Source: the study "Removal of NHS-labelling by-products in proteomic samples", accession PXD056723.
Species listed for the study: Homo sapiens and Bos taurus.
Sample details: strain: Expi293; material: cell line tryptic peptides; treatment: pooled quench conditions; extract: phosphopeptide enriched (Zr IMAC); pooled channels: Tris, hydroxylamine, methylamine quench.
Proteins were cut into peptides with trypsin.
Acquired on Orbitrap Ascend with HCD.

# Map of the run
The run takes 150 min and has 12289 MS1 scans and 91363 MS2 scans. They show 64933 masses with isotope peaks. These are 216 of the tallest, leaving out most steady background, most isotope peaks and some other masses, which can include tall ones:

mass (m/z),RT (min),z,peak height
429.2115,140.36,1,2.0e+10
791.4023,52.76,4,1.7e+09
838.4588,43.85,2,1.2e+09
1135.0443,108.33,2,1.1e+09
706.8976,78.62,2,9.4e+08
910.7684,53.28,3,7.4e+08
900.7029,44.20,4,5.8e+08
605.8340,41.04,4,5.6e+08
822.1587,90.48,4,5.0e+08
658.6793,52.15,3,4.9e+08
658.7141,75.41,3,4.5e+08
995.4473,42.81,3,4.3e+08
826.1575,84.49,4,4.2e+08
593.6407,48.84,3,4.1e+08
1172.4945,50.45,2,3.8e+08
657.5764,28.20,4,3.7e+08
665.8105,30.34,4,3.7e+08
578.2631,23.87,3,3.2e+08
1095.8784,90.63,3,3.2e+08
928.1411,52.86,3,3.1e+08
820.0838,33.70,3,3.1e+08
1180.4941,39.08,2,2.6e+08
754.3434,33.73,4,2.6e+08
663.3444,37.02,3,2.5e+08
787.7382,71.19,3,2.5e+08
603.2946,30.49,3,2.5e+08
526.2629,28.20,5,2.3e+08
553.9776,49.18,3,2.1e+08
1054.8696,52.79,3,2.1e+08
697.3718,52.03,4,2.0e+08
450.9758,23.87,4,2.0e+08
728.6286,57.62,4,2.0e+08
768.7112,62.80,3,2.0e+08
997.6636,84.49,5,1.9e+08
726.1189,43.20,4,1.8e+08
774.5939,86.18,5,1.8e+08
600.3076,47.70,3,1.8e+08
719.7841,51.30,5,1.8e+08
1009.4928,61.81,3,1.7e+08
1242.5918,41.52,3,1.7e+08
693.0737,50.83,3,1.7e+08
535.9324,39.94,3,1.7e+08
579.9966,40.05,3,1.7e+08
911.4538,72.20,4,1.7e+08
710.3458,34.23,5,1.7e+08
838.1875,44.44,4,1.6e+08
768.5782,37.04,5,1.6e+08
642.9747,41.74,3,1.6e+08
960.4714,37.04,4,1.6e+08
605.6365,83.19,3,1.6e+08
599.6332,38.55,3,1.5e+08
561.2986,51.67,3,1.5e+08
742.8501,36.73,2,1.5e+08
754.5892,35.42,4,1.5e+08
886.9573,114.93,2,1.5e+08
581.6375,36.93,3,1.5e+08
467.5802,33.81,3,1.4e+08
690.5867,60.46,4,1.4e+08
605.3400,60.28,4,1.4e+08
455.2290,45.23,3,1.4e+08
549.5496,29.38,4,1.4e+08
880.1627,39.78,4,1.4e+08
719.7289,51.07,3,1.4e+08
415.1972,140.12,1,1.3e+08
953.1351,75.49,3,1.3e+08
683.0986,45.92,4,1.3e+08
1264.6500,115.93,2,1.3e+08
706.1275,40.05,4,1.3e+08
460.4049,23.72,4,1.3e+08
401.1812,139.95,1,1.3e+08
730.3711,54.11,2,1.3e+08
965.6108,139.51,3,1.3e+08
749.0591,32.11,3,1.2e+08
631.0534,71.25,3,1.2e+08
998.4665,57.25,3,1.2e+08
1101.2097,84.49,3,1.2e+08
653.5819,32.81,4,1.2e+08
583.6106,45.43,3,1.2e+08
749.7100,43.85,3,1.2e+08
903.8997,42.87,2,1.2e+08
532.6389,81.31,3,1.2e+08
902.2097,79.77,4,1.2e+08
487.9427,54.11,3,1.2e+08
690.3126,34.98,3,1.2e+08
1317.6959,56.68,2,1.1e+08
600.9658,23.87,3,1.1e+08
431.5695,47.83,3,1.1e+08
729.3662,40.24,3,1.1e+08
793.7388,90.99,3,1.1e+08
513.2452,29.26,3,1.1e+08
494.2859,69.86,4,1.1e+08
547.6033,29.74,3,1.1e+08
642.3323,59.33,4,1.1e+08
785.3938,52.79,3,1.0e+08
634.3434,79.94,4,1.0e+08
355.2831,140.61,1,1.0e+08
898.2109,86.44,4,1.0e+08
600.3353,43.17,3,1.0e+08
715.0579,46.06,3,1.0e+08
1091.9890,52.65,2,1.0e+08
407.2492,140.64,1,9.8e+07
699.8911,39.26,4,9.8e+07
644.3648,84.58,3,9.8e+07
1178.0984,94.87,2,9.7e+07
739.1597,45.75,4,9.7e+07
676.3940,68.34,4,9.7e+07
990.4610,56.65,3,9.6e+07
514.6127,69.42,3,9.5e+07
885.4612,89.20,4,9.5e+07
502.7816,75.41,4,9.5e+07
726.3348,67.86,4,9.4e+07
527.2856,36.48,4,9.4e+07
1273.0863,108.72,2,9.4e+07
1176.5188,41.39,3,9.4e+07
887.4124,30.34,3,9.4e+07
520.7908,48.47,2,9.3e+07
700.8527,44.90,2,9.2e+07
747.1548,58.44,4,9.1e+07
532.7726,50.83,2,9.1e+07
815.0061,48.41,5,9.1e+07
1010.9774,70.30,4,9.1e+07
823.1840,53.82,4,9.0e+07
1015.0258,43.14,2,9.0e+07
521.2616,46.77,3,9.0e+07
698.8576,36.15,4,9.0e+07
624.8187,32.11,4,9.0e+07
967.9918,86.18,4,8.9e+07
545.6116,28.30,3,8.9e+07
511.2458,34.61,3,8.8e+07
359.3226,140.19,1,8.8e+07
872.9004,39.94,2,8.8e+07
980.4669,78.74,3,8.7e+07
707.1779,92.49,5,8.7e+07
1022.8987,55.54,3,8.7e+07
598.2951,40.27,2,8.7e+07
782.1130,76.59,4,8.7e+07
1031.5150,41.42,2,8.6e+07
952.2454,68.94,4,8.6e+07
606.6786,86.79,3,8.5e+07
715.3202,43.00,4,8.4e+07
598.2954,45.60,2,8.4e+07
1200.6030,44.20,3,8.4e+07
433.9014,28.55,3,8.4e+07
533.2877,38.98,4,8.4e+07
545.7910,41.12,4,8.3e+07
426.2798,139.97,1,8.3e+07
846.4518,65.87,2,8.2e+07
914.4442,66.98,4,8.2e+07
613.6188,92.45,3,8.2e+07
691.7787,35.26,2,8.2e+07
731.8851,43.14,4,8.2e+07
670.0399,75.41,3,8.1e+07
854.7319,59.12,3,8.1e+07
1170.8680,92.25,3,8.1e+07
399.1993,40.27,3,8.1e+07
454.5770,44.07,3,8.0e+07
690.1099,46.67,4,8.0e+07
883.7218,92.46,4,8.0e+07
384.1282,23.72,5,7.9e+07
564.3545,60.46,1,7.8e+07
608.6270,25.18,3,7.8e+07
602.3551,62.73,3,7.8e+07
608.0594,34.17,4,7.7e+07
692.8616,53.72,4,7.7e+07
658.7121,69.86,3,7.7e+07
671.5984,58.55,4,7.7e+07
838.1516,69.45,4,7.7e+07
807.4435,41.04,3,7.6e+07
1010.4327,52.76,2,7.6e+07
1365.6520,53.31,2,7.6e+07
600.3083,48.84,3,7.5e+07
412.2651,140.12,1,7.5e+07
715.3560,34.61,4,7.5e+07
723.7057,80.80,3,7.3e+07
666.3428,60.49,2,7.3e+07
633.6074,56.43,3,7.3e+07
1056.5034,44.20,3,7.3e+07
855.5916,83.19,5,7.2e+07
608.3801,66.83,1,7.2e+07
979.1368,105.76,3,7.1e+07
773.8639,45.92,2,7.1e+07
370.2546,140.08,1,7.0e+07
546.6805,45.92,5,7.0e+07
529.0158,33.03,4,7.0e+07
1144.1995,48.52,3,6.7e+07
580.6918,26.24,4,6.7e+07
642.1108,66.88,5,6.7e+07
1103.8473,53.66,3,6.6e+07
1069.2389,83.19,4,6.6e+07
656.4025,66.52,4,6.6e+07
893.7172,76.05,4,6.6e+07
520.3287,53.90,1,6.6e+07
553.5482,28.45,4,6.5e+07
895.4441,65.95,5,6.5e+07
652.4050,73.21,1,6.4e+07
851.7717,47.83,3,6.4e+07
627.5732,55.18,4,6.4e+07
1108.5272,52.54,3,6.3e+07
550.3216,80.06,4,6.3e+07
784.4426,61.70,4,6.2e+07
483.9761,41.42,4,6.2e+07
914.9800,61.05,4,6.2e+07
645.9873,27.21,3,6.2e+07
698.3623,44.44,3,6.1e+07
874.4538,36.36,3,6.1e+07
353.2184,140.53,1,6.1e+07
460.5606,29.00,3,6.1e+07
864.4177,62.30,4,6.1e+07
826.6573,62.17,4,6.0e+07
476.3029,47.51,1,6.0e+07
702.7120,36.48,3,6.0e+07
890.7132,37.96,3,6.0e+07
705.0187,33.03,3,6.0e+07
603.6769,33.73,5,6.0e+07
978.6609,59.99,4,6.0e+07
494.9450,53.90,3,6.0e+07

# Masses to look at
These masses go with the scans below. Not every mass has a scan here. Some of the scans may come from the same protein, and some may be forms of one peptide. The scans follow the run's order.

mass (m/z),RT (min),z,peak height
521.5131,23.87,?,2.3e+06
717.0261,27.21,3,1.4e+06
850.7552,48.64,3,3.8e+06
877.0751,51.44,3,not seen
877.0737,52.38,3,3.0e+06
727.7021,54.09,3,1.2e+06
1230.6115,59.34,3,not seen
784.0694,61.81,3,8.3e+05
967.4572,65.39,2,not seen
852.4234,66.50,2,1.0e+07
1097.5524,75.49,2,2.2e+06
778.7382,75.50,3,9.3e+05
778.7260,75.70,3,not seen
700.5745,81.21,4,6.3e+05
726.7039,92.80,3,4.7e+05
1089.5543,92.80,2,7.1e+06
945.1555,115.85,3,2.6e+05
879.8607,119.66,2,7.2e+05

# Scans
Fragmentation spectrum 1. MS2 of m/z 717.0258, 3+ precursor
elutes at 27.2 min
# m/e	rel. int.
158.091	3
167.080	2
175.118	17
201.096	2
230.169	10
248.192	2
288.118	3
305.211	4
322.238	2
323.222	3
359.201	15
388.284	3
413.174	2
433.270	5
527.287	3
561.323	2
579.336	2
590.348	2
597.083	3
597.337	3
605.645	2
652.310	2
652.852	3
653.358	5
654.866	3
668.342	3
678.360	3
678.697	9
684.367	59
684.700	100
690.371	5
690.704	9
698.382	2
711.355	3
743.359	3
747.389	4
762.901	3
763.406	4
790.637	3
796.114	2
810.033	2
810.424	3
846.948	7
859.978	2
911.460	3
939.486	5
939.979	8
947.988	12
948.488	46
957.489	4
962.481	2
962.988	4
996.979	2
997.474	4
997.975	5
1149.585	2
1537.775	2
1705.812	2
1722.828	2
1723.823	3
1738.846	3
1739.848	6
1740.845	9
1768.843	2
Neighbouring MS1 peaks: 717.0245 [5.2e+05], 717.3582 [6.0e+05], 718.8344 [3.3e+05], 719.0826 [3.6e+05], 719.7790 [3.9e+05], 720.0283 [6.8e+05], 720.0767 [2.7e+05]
Matched peaks:
175.118	y1+
359.201	y3+
433.270	b1+
561.323	b2+
747.389	b4+
590.348	b5++
654.866	b6++
698.382	b7++
762.901	b8++
158.091	y1-NH3+
527.287	y5-H3PO4+
743.359	y7-H3PO4+
652.852	y9-H3PO4++
846.948	b10-H3PO4++
684.367	precursor-H3PO4+++
711.355	precursor-NH3+++
305.211	cleaved tag
653.358	y9-H3PO4++ isotope
684.700	precursor-H3PO4+++ isotope
763.406	b8++ isotope
Putative peptide: (+304.21)-QQADK(+304.21)ESEVS(+79.97)PSR
Certainty: 0.99
Next best: none in contention
Protein: Serologically defined colon cancer antigen 8 (SDCCAG8, Q86SQ7)

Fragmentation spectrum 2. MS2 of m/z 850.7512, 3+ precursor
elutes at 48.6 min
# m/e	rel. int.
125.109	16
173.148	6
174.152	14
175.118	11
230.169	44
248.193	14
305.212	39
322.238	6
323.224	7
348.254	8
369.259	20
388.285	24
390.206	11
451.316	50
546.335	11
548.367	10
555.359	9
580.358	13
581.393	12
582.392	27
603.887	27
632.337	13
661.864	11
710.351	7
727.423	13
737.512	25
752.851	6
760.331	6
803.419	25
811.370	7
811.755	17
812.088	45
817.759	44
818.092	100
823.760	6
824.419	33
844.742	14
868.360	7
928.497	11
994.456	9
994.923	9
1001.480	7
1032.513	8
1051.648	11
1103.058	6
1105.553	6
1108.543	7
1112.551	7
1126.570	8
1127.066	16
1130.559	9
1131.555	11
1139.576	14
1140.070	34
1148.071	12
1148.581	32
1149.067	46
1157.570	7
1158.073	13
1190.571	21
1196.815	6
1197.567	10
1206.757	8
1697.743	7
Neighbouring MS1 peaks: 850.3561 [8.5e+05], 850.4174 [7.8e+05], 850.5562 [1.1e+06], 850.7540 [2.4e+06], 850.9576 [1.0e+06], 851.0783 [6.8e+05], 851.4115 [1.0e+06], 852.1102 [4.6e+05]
Matched peaks:
451.316	y1+
580.358	y2+
727.423	y3+
928.497	y5+
1130.559	y7+
737.512	b1+
369.259	b1++
710.351	b7++
811.370	b9++
1112.551	y7-H2O+
546.335	b5-H3PO4++
817.759	precursor-H3PO4+++
844.742	precursor-NH3+++
305.212	cleaved tag
818.092	precursor-H3PO4+++ isotope
1131.555	y7+ isotope
Putative peptide: (+304.21)-K(+304.21)PSTS(+79.97)DDSDSNFEK(+304.21) selected as M+1
Certainty: 0.50
Next best: (+304.21)-K(+304.21)PS(+79.97)TSDDSDSNFEK(+304.21) selected as M+1 - 0.25; (+304.21)-K(+304.21)PST(+79.97)SDDSDSNFEK(+304.21) selected as M+1 - 0.15
These differ only in where the modification sits.
Protein: DNA topoisomerase 2-alpha (TOP2A, P11388)

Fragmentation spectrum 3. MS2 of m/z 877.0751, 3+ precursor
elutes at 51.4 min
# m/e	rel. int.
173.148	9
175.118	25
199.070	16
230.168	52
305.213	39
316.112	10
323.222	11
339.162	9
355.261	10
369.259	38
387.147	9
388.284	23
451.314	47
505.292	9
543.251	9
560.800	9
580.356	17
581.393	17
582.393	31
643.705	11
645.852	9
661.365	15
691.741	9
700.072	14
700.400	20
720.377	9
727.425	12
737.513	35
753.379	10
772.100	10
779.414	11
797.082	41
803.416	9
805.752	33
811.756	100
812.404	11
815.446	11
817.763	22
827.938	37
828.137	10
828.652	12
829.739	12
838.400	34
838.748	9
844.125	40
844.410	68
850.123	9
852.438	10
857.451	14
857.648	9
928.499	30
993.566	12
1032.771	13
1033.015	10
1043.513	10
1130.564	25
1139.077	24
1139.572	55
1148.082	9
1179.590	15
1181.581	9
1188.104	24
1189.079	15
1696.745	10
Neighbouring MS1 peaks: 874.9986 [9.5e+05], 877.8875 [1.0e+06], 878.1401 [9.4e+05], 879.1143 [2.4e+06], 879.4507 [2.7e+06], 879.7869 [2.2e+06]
Matched peaks:
451.314	y1+
580.356	y2+
727.425	y3+
928.499	y5+
1043.513	y6+
737.513	b1+
369.259	b1++
661.365	b7-H3PO4++
844.410	precursor-H3PO4+++
305.213	cleaved tag
Putative peptide: (+304.21)-K(+304.21)PSTS(+79.97)DDS(+79.97)DSNFEK(+304.21)
Certainty: 0.30
Next best: (+304.21)-K(+304.21)PS(+79.97)TS(+79.97)DDSDSNFEK(+304.21) - 0.25; (+304.21)-K(+304.21)PST(+79.97)S(+79.97)DDSDSNFEK(+304.21) - 0.15; (+304.21)-K(+304.21)PS(+79.97)TSDDS(+79.97)DSNFEK(+304.21) - 0.10; anything else - 0.20
These differ only in where the modification sits.
Protein: DNA topoisomerase 2-alpha (TOP2A, P11388), if the peptide is right

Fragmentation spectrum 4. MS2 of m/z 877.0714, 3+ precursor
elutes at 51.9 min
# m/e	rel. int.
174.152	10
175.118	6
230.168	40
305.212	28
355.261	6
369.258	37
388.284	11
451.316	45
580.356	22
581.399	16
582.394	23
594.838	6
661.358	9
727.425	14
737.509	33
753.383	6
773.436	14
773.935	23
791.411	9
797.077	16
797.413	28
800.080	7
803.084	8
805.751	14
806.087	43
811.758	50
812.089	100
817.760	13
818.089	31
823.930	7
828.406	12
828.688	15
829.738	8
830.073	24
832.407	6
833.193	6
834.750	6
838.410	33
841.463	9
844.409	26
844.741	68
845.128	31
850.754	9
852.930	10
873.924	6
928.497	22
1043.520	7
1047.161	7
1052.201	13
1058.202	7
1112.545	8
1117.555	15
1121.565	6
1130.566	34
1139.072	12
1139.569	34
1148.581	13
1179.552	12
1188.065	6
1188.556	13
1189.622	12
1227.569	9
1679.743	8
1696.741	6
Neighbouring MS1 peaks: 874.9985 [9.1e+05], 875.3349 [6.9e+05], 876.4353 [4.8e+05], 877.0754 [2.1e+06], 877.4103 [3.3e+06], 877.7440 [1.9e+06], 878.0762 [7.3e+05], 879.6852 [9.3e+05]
Matched peaks:
451.316	y1+
580.356	y2+
727.425	y3+
841.463	y4+
928.497	y5+
1043.520	y6+
737.509	b1+
369.258	b1++
1112.545	y7-H3PO4+
1227.569	y8-H3PO4+
661.358	b7-H3PO4++
844.409	precursor-H3PO4+++
305.212	cleaved tag
844.741	precursor-H3PO4+++ isotope
Putative peptide: (+304.21)-K(+304.21)PSTS(+79.97)DDS(+79.97)DSNFEK(+304.21)
Certainty: 0.50
Next best: (+304.21)-K(+304.21)PS(+79.97)TSDDS(+79.97)DSNFEK(+304.21) - 0.30; (+304.21)-K(+304.21)PST(+79.97)SDDS(+79.97)DSNFEK(+304.21) - 0.15
These differ only in where the modification sits.
Protein: DNA topoisomerase 2-alpha (TOP2A, P11388)

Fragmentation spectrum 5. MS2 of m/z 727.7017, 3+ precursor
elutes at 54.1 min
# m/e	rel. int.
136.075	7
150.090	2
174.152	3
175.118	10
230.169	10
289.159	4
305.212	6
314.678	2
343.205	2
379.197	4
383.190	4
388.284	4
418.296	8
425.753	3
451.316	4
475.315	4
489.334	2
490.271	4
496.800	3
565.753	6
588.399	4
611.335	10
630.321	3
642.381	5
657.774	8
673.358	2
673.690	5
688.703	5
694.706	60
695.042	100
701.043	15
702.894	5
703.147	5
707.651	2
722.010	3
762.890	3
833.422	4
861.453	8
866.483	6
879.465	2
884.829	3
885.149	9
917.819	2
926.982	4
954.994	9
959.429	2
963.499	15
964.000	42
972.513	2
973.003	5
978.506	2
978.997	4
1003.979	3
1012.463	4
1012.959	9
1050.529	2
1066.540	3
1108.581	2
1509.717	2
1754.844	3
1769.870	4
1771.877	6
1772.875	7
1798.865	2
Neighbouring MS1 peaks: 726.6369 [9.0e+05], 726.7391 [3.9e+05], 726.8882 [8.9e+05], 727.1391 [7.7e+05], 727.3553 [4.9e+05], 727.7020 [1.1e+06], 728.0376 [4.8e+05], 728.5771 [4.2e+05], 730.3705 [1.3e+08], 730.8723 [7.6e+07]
Matched peaks:
175.118	y1+
289.159	y2+
425.753	y4++
490.271	y5++
1108.581	y6+
611.335	y7++
762.890	y10++
418.296	b1+
489.334	b2+
959.429	b6+
861.453	b6-H3PO4+
694.706	precursor-H3PO4+++
305.212	cleaved tag
695.042	precursor-H3PO4+++ isotope
Putative peptide: (+304.21)-LAS(+79.97)TSDIEEK(+304.21)ENR selected as M+1
Certainty: 0.90
Next best: none in contention

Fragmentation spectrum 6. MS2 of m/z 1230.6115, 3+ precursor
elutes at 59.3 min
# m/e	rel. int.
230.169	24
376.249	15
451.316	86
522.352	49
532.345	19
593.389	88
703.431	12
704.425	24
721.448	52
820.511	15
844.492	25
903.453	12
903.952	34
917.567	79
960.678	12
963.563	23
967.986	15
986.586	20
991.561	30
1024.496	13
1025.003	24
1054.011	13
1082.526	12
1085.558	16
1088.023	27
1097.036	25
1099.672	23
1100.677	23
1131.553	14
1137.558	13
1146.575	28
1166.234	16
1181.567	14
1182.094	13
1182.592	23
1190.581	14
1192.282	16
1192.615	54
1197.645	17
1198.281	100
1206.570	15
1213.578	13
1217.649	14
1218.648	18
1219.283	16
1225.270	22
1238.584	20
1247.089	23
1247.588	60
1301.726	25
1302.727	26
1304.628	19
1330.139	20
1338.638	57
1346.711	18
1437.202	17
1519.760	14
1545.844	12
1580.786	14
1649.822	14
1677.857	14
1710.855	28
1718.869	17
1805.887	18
Matched peaks:
451.316	y1+
522.352	y2+
593.389	y3+
721.448	y4+
820.511	y5+
917.567	y6+
1197.645	y8+
376.249	b1+
532.345	b2+
844.492	b5+
991.561	b6+
1217.649	b8+
1519.760	b11+
1677.857	b13+
1805.887	b14+
903.453	b14++
1024.496	b16++
1247.089	b21++
704.425	y4-NH3+
986.586	y7-H3PO4+
1099.672	y8-H3PO4+
1301.726	y10-H3PO4+
1088.023	b18-NH3++
1137.558	b19-NH3++
1238.584	b21-NH3++
963.563	a6+
1025.003	b16++ isotope
1100.677	y8-H3PO4+ isotope
1218.648	b8+ isotope
1247.588	b21++ isotope
1302.727	y10-H3PO4+ isotope
Putative peptide: (+304.21)-ARPSQFPEQSSSAQQNGSVSDIS(+79.97)PVQAAK(+304.21)
Certainty: 0.99
Next best: none in contention
Protein: Kinesin-like protein KIF2A (KIF2A, O00139)

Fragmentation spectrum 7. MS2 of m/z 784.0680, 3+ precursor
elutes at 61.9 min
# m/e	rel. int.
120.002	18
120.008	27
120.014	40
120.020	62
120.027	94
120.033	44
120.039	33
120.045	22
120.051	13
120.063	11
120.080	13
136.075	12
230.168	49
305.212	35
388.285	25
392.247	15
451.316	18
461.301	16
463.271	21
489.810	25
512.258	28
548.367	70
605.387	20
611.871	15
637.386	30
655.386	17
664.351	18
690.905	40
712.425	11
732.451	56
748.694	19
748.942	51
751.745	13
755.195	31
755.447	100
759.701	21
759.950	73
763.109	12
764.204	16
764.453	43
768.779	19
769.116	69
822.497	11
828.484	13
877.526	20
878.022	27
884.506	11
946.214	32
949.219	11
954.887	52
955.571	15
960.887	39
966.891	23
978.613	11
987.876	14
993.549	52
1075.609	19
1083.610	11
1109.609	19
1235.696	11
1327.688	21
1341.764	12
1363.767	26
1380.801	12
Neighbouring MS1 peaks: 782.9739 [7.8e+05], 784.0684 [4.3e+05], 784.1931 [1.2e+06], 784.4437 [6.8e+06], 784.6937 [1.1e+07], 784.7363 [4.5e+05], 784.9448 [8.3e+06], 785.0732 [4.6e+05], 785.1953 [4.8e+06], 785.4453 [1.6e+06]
Matched peaks:
451.316	y1+
605.387	y3+
512.258	y7++
1327.688	b9+
664.351	b9++
828.484	y6-H3PO4+
463.271	y7-H3PO4++
136.075	Imm-Y
305.212	cleaved tag
Putative peptide: (+304.21)-RAM(+15.99)LDSGIYPPGS(+79.97)PGK(+304.21)
Certainty: 0.80
Next best: (+304.21)-RAM(+15.99)LDSGIYPPGS(+79.97)GPK(+304.21) - 0.10
Two adjacent residues could be the other way round.
Protein: SNARE-associated protein Snapin (SNAPIN, O95295), if the peptide is right

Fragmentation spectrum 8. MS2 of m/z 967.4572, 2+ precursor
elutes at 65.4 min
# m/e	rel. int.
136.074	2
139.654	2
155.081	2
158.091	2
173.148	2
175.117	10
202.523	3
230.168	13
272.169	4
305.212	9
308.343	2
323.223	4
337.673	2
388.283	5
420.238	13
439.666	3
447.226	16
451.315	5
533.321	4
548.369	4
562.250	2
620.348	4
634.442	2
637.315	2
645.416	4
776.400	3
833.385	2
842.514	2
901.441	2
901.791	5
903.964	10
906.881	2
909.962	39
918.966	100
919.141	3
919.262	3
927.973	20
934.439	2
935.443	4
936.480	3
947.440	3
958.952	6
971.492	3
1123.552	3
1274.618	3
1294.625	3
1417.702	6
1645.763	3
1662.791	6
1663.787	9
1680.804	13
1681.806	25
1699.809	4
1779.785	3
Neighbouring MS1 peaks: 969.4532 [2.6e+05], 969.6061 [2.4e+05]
Matched peaks:
175.117	y1+
447.226	y4+
562.250	y5+
947.440	y9+
420.238	b1+
533.321	b2+
620.348	b3+
158.091	y1-NH3+
776.400	b5-H3PO4+
958.952	precursor-NH3++
305.212	cleaved tag
Putative peptide: (+304.21)-DISS(+79.97)SLNSLADSNAR
Certainty: 0.55
Next best: (+304.21)-DISSS(+79.97)LNSLADSNAR - 0.40
These differ only in where the modification sits.
Protein: Metastasis-associated protein MTA2 (MTA2, O94776)

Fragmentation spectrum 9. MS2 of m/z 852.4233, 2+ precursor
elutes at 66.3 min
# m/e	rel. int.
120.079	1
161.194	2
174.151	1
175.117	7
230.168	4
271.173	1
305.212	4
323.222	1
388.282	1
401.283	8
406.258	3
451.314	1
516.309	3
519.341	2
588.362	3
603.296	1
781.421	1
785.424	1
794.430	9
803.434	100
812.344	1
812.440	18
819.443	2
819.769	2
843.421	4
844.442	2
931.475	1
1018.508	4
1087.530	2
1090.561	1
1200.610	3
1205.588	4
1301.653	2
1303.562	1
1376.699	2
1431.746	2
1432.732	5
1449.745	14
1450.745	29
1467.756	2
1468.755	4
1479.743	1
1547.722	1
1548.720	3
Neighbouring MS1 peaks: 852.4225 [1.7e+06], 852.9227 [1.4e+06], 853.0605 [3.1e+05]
Matched peaks:
175.117	y1+
401.283	y3+
516.309	y4+
844.442	y7+
931.475	y8+
1018.508	y9+
406.258	b1+
519.341	b2+
1303.562	b9+
271.173	y2-NH3+
1087.530	y10-H3PO4+
1200.610	y11-H3PO4+
588.362	b3-H3PO4+
1090.561	b8-H3PO4+
1205.588	b9-H3PO4+
1431.746	b11-H3PO4+
803.434	precursor-H3PO4++
843.421	precursor-H2O++
305.212	cleaved tag
Putative peptide: (+304.21)-TLS(+79.97)SSAQEDIIR
Certainty: 0.98
Next best: none in contention
Protein: SH2 domain-containing protein 4A (SH2D4A, Q9H788)

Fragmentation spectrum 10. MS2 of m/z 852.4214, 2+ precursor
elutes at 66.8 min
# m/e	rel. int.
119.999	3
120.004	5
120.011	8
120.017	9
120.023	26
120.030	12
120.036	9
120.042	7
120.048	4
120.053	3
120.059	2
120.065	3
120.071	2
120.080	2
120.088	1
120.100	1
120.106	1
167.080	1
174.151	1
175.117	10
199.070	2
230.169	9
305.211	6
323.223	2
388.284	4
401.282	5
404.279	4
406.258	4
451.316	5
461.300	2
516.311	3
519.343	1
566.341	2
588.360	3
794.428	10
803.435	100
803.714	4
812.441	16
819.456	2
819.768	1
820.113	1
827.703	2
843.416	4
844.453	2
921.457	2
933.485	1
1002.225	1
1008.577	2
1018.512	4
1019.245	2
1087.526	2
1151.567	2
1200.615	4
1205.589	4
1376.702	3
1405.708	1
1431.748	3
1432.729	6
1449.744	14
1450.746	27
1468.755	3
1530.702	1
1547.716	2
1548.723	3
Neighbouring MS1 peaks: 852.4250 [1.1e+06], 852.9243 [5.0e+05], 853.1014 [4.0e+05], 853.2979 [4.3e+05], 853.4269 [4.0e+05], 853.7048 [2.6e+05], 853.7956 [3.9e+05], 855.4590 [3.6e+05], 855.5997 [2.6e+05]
The same precursor as scan 9 and at about the same time. The peaks in common include scan 9's b1+, b2+, y1+, y3+, y4+, y7+ and y9+.
Matched peaks:
175.117	y1+
401.282	y3+
516.311	y4+
844.453	y7+
1018.512	y9+
406.258	b1+
519.343	b2+
1087.526	y10-H3PO4+
1200.615	y11-H3PO4+
588.360	b3-H3PO4+
1205.589	b9-H3PO4+
1431.748	b11-H3PO4+
803.435	precursor-H3PO4++
843.416	precursor-H2O++
305.211	cleaved tag
Putative peptide: (+304.21)-TLS(+79.97)SSAQEDIIR
Certainty: 0.95
Next best: none in contention
Protein: SH2 domain-containing protein 4A (SH2D4A, Q9H788)

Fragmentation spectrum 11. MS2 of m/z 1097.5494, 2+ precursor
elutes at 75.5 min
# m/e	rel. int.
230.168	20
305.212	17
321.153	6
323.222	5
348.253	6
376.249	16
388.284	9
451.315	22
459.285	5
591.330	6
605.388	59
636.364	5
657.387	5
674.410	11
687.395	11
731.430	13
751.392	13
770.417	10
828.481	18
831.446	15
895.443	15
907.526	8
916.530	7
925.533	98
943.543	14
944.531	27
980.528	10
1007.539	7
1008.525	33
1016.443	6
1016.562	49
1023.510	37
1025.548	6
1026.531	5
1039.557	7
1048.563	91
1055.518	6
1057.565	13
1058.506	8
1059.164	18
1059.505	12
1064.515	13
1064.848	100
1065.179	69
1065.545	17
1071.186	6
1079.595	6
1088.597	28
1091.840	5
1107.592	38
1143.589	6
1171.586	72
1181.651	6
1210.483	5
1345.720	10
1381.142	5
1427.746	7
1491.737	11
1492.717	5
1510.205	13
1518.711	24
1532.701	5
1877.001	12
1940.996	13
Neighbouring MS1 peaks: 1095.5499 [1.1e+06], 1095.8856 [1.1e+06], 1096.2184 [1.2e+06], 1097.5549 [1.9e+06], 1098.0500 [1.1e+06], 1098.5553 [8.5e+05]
Matched peaks:
451.315	y1+
605.388	y3+
1023.510	y7+
376.249	b1+
636.364	b3+
751.392	b4+
895.443	b6+
1008.525	b7+
1171.586	b8+
674.410	y4-H3PO4+
731.430	y5-H3PO4+
828.481	y6-H3PO4+
925.533	y7-H3PO4+
1088.597	y8-H3PO4+
1345.720	y11-H3PO4+
459.285	b2-CH4SO+
687.395	b4-CH4SO+
831.446	b6-CH4SO+
944.531	b7-CH4SO+
1107.592	b8-CH4SO+
1491.737	b12-H3PO4+
348.253	a1+
980.528	a7+
1143.589	a8+
1048.563	precursor-H3PO4++
1065.545	precursor-CH4SO++
305.212	cleaved tag
Putative peptide: (+304.21)-AM(+15.99)LDSGIYPPGS(+79.97)PGK(+304.21)
Certainty: 0.99
Next best: none in contention
Protein: SNARE-associated protein Snapin (SNAPIN, O95295)

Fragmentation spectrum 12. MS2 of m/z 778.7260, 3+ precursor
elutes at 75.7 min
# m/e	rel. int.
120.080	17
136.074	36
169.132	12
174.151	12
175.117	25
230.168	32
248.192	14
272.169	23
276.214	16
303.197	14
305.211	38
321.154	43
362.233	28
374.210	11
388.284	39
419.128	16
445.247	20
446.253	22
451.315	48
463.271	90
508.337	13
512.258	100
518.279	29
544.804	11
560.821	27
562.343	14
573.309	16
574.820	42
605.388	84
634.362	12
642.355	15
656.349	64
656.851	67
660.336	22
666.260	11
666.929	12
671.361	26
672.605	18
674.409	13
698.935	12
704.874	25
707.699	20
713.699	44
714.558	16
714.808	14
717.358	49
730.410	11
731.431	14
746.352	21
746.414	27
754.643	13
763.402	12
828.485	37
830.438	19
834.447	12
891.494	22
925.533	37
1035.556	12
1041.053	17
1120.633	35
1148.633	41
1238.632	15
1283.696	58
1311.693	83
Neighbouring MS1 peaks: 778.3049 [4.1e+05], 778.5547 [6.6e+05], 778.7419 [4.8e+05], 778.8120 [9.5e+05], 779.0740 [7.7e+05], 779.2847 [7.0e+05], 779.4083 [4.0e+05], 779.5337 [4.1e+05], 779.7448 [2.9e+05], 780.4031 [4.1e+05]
Matched peaks:
451.315	y1+
508.337	y2+
605.388	y3+
303.197	y3++
512.258	y7++
891.494	b5+
446.253	b5++
1035.556	b7+
518.279	b7++
1148.633	b8+
574.820	b8++
1311.693	b9+
656.349	b9++
704.874	b10++
674.409	y4-H3PO4+
731.431	y5-H3PO4+
828.485	y6-H3PO4+
925.533	y7-H3PO4+
463.271	y7-H3PO4++
544.804	y8-H3PO4++
1120.633	a8+
1283.696	a9+
419.128	internal PPGS(+79.97)
136.074	Imm-Y
305.211	cleaved tag
656.851	b9++ isotope
Putative peptide: (+304.21)-RAMLDSGIYPPGS(+79.97)PGK(+304.21)
Certainty: 0.90
Next best: none in contention
Protein: SNARE-associated protein Snapin (SNAPIN, O95295)

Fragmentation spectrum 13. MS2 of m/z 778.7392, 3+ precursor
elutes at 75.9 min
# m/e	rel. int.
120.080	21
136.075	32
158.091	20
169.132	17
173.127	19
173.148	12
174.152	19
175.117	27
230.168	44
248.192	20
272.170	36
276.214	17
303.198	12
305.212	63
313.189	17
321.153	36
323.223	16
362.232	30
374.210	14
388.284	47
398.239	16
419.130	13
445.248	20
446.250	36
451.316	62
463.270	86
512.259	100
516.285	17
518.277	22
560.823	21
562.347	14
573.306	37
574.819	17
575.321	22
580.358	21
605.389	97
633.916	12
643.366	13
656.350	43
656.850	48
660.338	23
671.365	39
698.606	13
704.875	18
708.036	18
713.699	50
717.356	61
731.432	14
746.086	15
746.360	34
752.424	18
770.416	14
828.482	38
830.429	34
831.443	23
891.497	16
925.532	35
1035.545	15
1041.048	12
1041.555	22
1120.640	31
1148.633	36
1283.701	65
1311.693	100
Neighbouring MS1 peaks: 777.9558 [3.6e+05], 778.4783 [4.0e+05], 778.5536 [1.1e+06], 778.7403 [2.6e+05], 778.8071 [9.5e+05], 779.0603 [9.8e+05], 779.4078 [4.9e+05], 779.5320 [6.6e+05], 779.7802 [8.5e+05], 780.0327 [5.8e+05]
The same precursor as scan 12 and at about the same time. The peaks in common include scan 12's b8++, b9+, b9++, b10++, y1+, y3+, y3++ and y7++.
Matched peaks:
451.316	y1+
605.389	y3+
303.198	y3++
512.259	y7++
891.497	b5+
446.250	b5++
1035.545	b7+
518.277	b7++
1148.633	b8+
574.819	b8++
1311.693	b9+
656.350	b9++
704.875	b10++
731.432	y5-H3PO4+
828.482	y6-H3PO4+
925.532	y7-H3PO4+
463.270	y7-H3PO4++
1120.640	a8+
1283.701	a9+
419.130	internal PPGS(+79.97)
136.075	Imm-Y
305.212	cleaved tag
575.321	b8++ isotope
656.850	b9++ isotope
Putative peptide: (+304.21)-RAMLDSGIYPPGS(+79.97)PGK(+304.21)
Certainty: 0.99
Next best: none in contention
Protein: SNARE-associated protein Snapin (SNAPIN, O95295)

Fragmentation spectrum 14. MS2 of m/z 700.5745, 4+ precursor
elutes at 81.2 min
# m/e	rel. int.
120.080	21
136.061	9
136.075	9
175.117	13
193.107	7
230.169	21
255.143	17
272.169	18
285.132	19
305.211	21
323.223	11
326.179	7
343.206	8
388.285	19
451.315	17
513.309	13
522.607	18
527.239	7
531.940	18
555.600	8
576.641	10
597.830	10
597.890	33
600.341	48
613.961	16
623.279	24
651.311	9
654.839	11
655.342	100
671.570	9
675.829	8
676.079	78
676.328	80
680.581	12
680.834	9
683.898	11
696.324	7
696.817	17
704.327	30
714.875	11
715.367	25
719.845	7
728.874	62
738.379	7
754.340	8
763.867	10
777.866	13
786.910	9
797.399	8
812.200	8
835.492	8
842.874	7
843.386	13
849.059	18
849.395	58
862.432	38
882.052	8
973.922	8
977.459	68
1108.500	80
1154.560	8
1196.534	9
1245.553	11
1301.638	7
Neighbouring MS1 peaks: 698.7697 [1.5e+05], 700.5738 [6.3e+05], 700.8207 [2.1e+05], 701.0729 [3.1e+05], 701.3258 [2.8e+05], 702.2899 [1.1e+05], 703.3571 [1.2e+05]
Matched peaks:
175.117	y1+
272.169	y2+
343.206	y3+
513.309	y5+
600.341	y6+
715.367	y7+
862.432	y8+
977.459	y9+
1108.500	y10+
1245.553	y11+
623.279	y11++
696.817	y12++
754.340	y13++
704.327	b7++
777.866	b8++
843.386	b17+++
255.143	y2-NH3+
326.179	y3-NH3+
597.830	b6-H3PO4++
655.342	b7-H3PO4++
728.874	b8-H3PO4++
797.399	b9-H3PO4++
676.079	precursor-H3PO4++++
696.324	precursor-NH3++++
285.132	internal FH
120.080	Imm-F
305.211	cleaved tag
676.328	precursor-H3PO4++++ isotope
Putative peptide: (+304.21)-S(+79.97)K(+304.21)GESDDFHMDFDSAVAPR
Certainty: 0.75
Next best: (+304.21)-SK(+304.21)GES(+79.97)DDFHMDFDSAVAPR - 0.20
These differ only in where the modification sits.
Protein: DNA topoisomerase 2-alpha (TOP2A, P11388)

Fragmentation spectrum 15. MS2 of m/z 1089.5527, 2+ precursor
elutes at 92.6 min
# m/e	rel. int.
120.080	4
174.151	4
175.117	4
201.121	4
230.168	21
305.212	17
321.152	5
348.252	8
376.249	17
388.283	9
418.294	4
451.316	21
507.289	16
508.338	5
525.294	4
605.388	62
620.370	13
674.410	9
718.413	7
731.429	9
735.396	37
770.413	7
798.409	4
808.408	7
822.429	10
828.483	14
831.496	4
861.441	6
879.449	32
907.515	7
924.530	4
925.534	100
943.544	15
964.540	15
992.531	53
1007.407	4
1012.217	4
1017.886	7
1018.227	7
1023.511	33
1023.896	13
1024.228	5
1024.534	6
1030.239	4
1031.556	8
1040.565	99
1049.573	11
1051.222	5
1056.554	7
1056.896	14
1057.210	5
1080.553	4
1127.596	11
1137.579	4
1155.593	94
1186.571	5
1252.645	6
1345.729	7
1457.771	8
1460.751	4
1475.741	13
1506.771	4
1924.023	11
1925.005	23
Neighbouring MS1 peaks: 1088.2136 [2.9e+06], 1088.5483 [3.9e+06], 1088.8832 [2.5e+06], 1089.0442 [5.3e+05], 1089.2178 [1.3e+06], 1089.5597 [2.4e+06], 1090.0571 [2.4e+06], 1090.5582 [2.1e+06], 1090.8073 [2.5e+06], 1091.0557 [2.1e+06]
Relative to scan 11, this peptide measures about 15.99 Da lighter. Recurring here: scan 11's b1+, y1+, y3+ and y7+. Shifted by that mass: scan 11's b3+ to 620.370, b4+ to 735.396, b6+ to 879.449, b7+ to 992.531, b8+ to 1155.593.
Matched peaks:
451.316	y1+
508.338	y2+
605.388	y3+
1023.511	y7+
1186.571	y8+
376.249	b1+
507.289	b2+
620.370	b3+
735.396	b4+
822.429	b5+
879.449	b6+
992.531	b7+
1155.593	b8+
1252.645	b9+
674.410	y4-H3PO4+
731.429	y5-H3PO4+
828.483	y6-H3PO4+
925.534	y7-H3PO4+
1345.729	y11-H3PO4+
1460.751	y12-H3PO4+
861.441	b6-H2O+
1137.579	b8-H2O+
1475.741	b12-H3PO4+
348.252	a1+
964.540	a7+
1127.596	a8+
1040.565	precursor-H3PO4++
1080.553	precursor-H2O++
305.212	cleaved tag
Putative peptide: (+304.21)-AMLDSGIYPPGS(+79.97)PGK(+304.21)
Certainty: 0.99
Next best: none in contention
Protein: SNARE-associated protein Snapin (SNAPIN, O95295)

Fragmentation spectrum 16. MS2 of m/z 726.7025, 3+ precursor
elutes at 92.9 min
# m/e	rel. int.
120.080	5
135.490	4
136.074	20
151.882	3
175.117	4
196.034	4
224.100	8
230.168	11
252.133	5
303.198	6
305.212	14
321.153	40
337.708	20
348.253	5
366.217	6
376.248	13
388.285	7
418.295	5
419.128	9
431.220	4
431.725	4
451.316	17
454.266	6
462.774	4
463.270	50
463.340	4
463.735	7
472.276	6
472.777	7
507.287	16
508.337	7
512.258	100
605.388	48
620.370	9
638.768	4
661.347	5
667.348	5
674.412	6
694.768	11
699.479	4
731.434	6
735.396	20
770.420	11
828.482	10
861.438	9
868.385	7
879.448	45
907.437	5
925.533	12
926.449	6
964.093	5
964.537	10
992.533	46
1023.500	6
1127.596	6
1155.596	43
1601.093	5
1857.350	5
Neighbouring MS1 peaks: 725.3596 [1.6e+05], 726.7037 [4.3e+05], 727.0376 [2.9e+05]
Same neutral mass as scan 15, in a different charge state and at about the same time. Recurring here: that scan's b4+, b6+, b7+, b8+, y1+, y2+, y3+ and y7+.
Matched peaks:
451.316	y1+
508.337	y2+
605.388	y3+
303.198	y3++
926.449	y6+
463.735	y6++
1023.500	y7+
512.258	y7++
376.248	b1+
507.287	b2+
620.370	b3+
735.396	b4+
879.448	b6+
992.533	b7+
1155.596	b8+
674.412	y4-H3PO4+
337.708	y4-H3PO4++
731.434	y5-H3PO4+
366.217	y5-H3PO4++
828.482	y6-H3PO4+
925.533	y7-H3PO4+
463.270	y7-H3PO4++
861.438	b6-H2O+
348.253	a1+
964.537	a7+
1127.596	a8+
252.133	internal PPG
419.128	internal PPGS(+79.97)
136.074	Imm-Y
305.212	cleaved tag
Putative peptide: (+304.21)-AMLDSGIYPPGS(+79.97)PGK(+304.21)
Certainty: 0.99
Next best: none in contention
Protein: SNARE-associated protein Snapin (SNAPIN, O95295)

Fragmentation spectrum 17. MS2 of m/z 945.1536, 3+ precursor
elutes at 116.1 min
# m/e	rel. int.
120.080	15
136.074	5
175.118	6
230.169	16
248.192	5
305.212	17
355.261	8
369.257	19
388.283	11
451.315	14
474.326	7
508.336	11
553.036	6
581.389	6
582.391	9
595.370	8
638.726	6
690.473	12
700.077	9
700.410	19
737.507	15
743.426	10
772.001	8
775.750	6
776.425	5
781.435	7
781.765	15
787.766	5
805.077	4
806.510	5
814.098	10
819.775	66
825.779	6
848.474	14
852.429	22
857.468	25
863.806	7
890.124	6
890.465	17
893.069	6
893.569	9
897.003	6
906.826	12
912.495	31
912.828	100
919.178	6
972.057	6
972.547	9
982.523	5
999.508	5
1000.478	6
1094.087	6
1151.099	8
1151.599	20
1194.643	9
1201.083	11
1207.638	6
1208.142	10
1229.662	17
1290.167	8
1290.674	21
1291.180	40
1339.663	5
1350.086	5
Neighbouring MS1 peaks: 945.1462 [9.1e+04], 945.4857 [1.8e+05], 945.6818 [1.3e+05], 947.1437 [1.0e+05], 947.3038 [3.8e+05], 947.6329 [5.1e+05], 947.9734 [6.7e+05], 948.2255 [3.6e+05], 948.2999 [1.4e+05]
Matched peaks:
737.507	b1+
369.257	b1++
474.326	b3++
690.473	b4++
772.001	b5++
893.069	b7++
912.495	precursor-H3PO4+++
120.080	Imm-F
136.074	Imm-Y
305.212	cleaved tag
893.569	b7++ isotope
Putative peptide: (+304.21)-K(+304.21)PIK(+304.21)YLEES(+79.97)DEDDLF
Certainty: 0.90
Next best: none in contention
Protein: DNA topoisomerase 2-alpha (TOP2A, P11388)

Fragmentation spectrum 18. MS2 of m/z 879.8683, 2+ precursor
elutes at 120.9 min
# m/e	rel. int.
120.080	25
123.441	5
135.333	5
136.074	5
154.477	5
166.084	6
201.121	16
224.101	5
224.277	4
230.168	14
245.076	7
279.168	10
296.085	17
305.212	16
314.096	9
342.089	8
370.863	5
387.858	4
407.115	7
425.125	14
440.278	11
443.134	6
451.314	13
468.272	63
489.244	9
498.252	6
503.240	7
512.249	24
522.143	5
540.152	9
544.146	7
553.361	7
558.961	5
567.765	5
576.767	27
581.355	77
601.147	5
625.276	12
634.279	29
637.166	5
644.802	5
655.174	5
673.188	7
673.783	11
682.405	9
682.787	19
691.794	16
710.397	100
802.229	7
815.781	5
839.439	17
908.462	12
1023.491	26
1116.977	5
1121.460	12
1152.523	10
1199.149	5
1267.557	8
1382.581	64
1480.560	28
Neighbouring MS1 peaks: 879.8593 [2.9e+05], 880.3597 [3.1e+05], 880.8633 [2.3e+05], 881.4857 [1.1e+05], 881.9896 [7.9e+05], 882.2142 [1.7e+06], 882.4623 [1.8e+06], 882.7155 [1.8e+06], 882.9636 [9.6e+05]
Matched peaks:
166.084	y1+
279.168	y2+
468.272	b1+
581.355	b2+
710.397	b3+
839.439	b4+
1121.460	b6+
1480.560	b9+
908.462	b5-H3PO4+
1023.491	b6-H3PO4+
1152.523	b7-H3PO4+
1267.557	b8-H3PO4+
1382.581	b9-H3PO4+
440.278	a1+
553.361	a2+
682.405	a3+
245.076	internal DE
120.080	Imm-F
136.074	Imm-Y
305.212	cleaved tag
Putative peptide: (+304.21)-YLEES(+79.97)DEDDLF
Certainty: 0.99
Next best: none in contention
Protein: DNA topoisomerase 2-alpha (TOP2A, P11388)

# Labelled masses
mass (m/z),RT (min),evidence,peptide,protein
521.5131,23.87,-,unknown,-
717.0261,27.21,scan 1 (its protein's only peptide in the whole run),(+304.21)-QQADK(+304.21)ESEVS(+79.97)PSR,SDCCAG8 (rests on one peptide)
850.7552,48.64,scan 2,(+304.21)-K(+304.21)PSTS(+79.97)DDSDSNFEK(+304.21) selected as M+1 (site uncertain),TOP2A
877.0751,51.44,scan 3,(+304.21)-K(+304.21)PSTS(+79.97)DDS(+79.97)DSNFEK(+304.21) (only a guess),"TOP2A, if the peptide is right"
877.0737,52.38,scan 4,(+304.21)-K(+304.21)PSTS(+79.97)DDS(+79.97)DSNFEK(+304.21) (site uncertain),TOP2A
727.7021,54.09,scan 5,(+304.21)-LAS(+79.97)TSDIEEK(+304.21)ENR selected as M+1,-
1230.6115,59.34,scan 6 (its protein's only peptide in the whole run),(+304.21)-ARPSQFPEQSSSAQQNGSVSDIS(+79.97)PVQAAK(+304.21),KIF2A (rests on one peptide)
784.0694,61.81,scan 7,(+304.21)-RAM(+15.99)LDSGIYPPGS(+79.97)PGK(+304.21) (uncertain),"SNAPIN, if the peptide is right"
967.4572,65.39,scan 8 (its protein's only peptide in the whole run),(+304.21)-DISS(+79.97)SLNSLADSNAR (site uncertain),MTA2 (rests on one peptide)
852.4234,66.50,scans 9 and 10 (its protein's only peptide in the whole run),(+304.21)-TLS(+79.97)SSAQEDIIR,SH2D4A (rests on one peptide)
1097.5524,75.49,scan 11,(+304.21)-AM(+15.99)LDSGIYPPGS(+79.97)PGK(+304.21),SNAPIN
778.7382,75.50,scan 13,(+304.21)-RAMLDSGIYPPGS(+79.97)PGK(+304.21),SNAPIN
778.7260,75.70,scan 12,(+304.21)-RAMLDSGIYPPGS(+79.97)PGK(+304.21),SNAPIN
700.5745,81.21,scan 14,(+304.21)-S(+79.97)K(+304.21)GESDDFHMDFDSAVAPR (site uncertain),TOP2A
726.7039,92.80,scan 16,(+304.21)-AMLDSGIYPPGS(+79.97)PGK(+304.21),SNAPIN
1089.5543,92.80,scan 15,(+304.21)-AMLDSGIYPPGS(+79.97)PGK(+304.21),SNAPIN
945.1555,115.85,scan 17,(+304.21)-K(+304.21)PIK(+304.21)YLEES(+79.97)DEDDLF,TOP2A
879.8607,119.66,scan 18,(+304.21)-YLEES(+79.97)DEDDLF,TOP2A

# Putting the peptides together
- Scans 2, 4, 14, 17 and 18: 4 peptides of DNA topoisomerase 2-alpha (TOP2A, P11388). These scans cover residues 1467-1480, 1491-1509 and 1517-1531 of its 1531 residues. Scan 3 may belong here too.
- Scans 11, 12, 13, 15 and 16: 2 peptides of SNARE-associated protein Snapin (SNAPIN, O95295). These scans cover residues 121-136 of its 136 residues. Scan 7 may belong here too.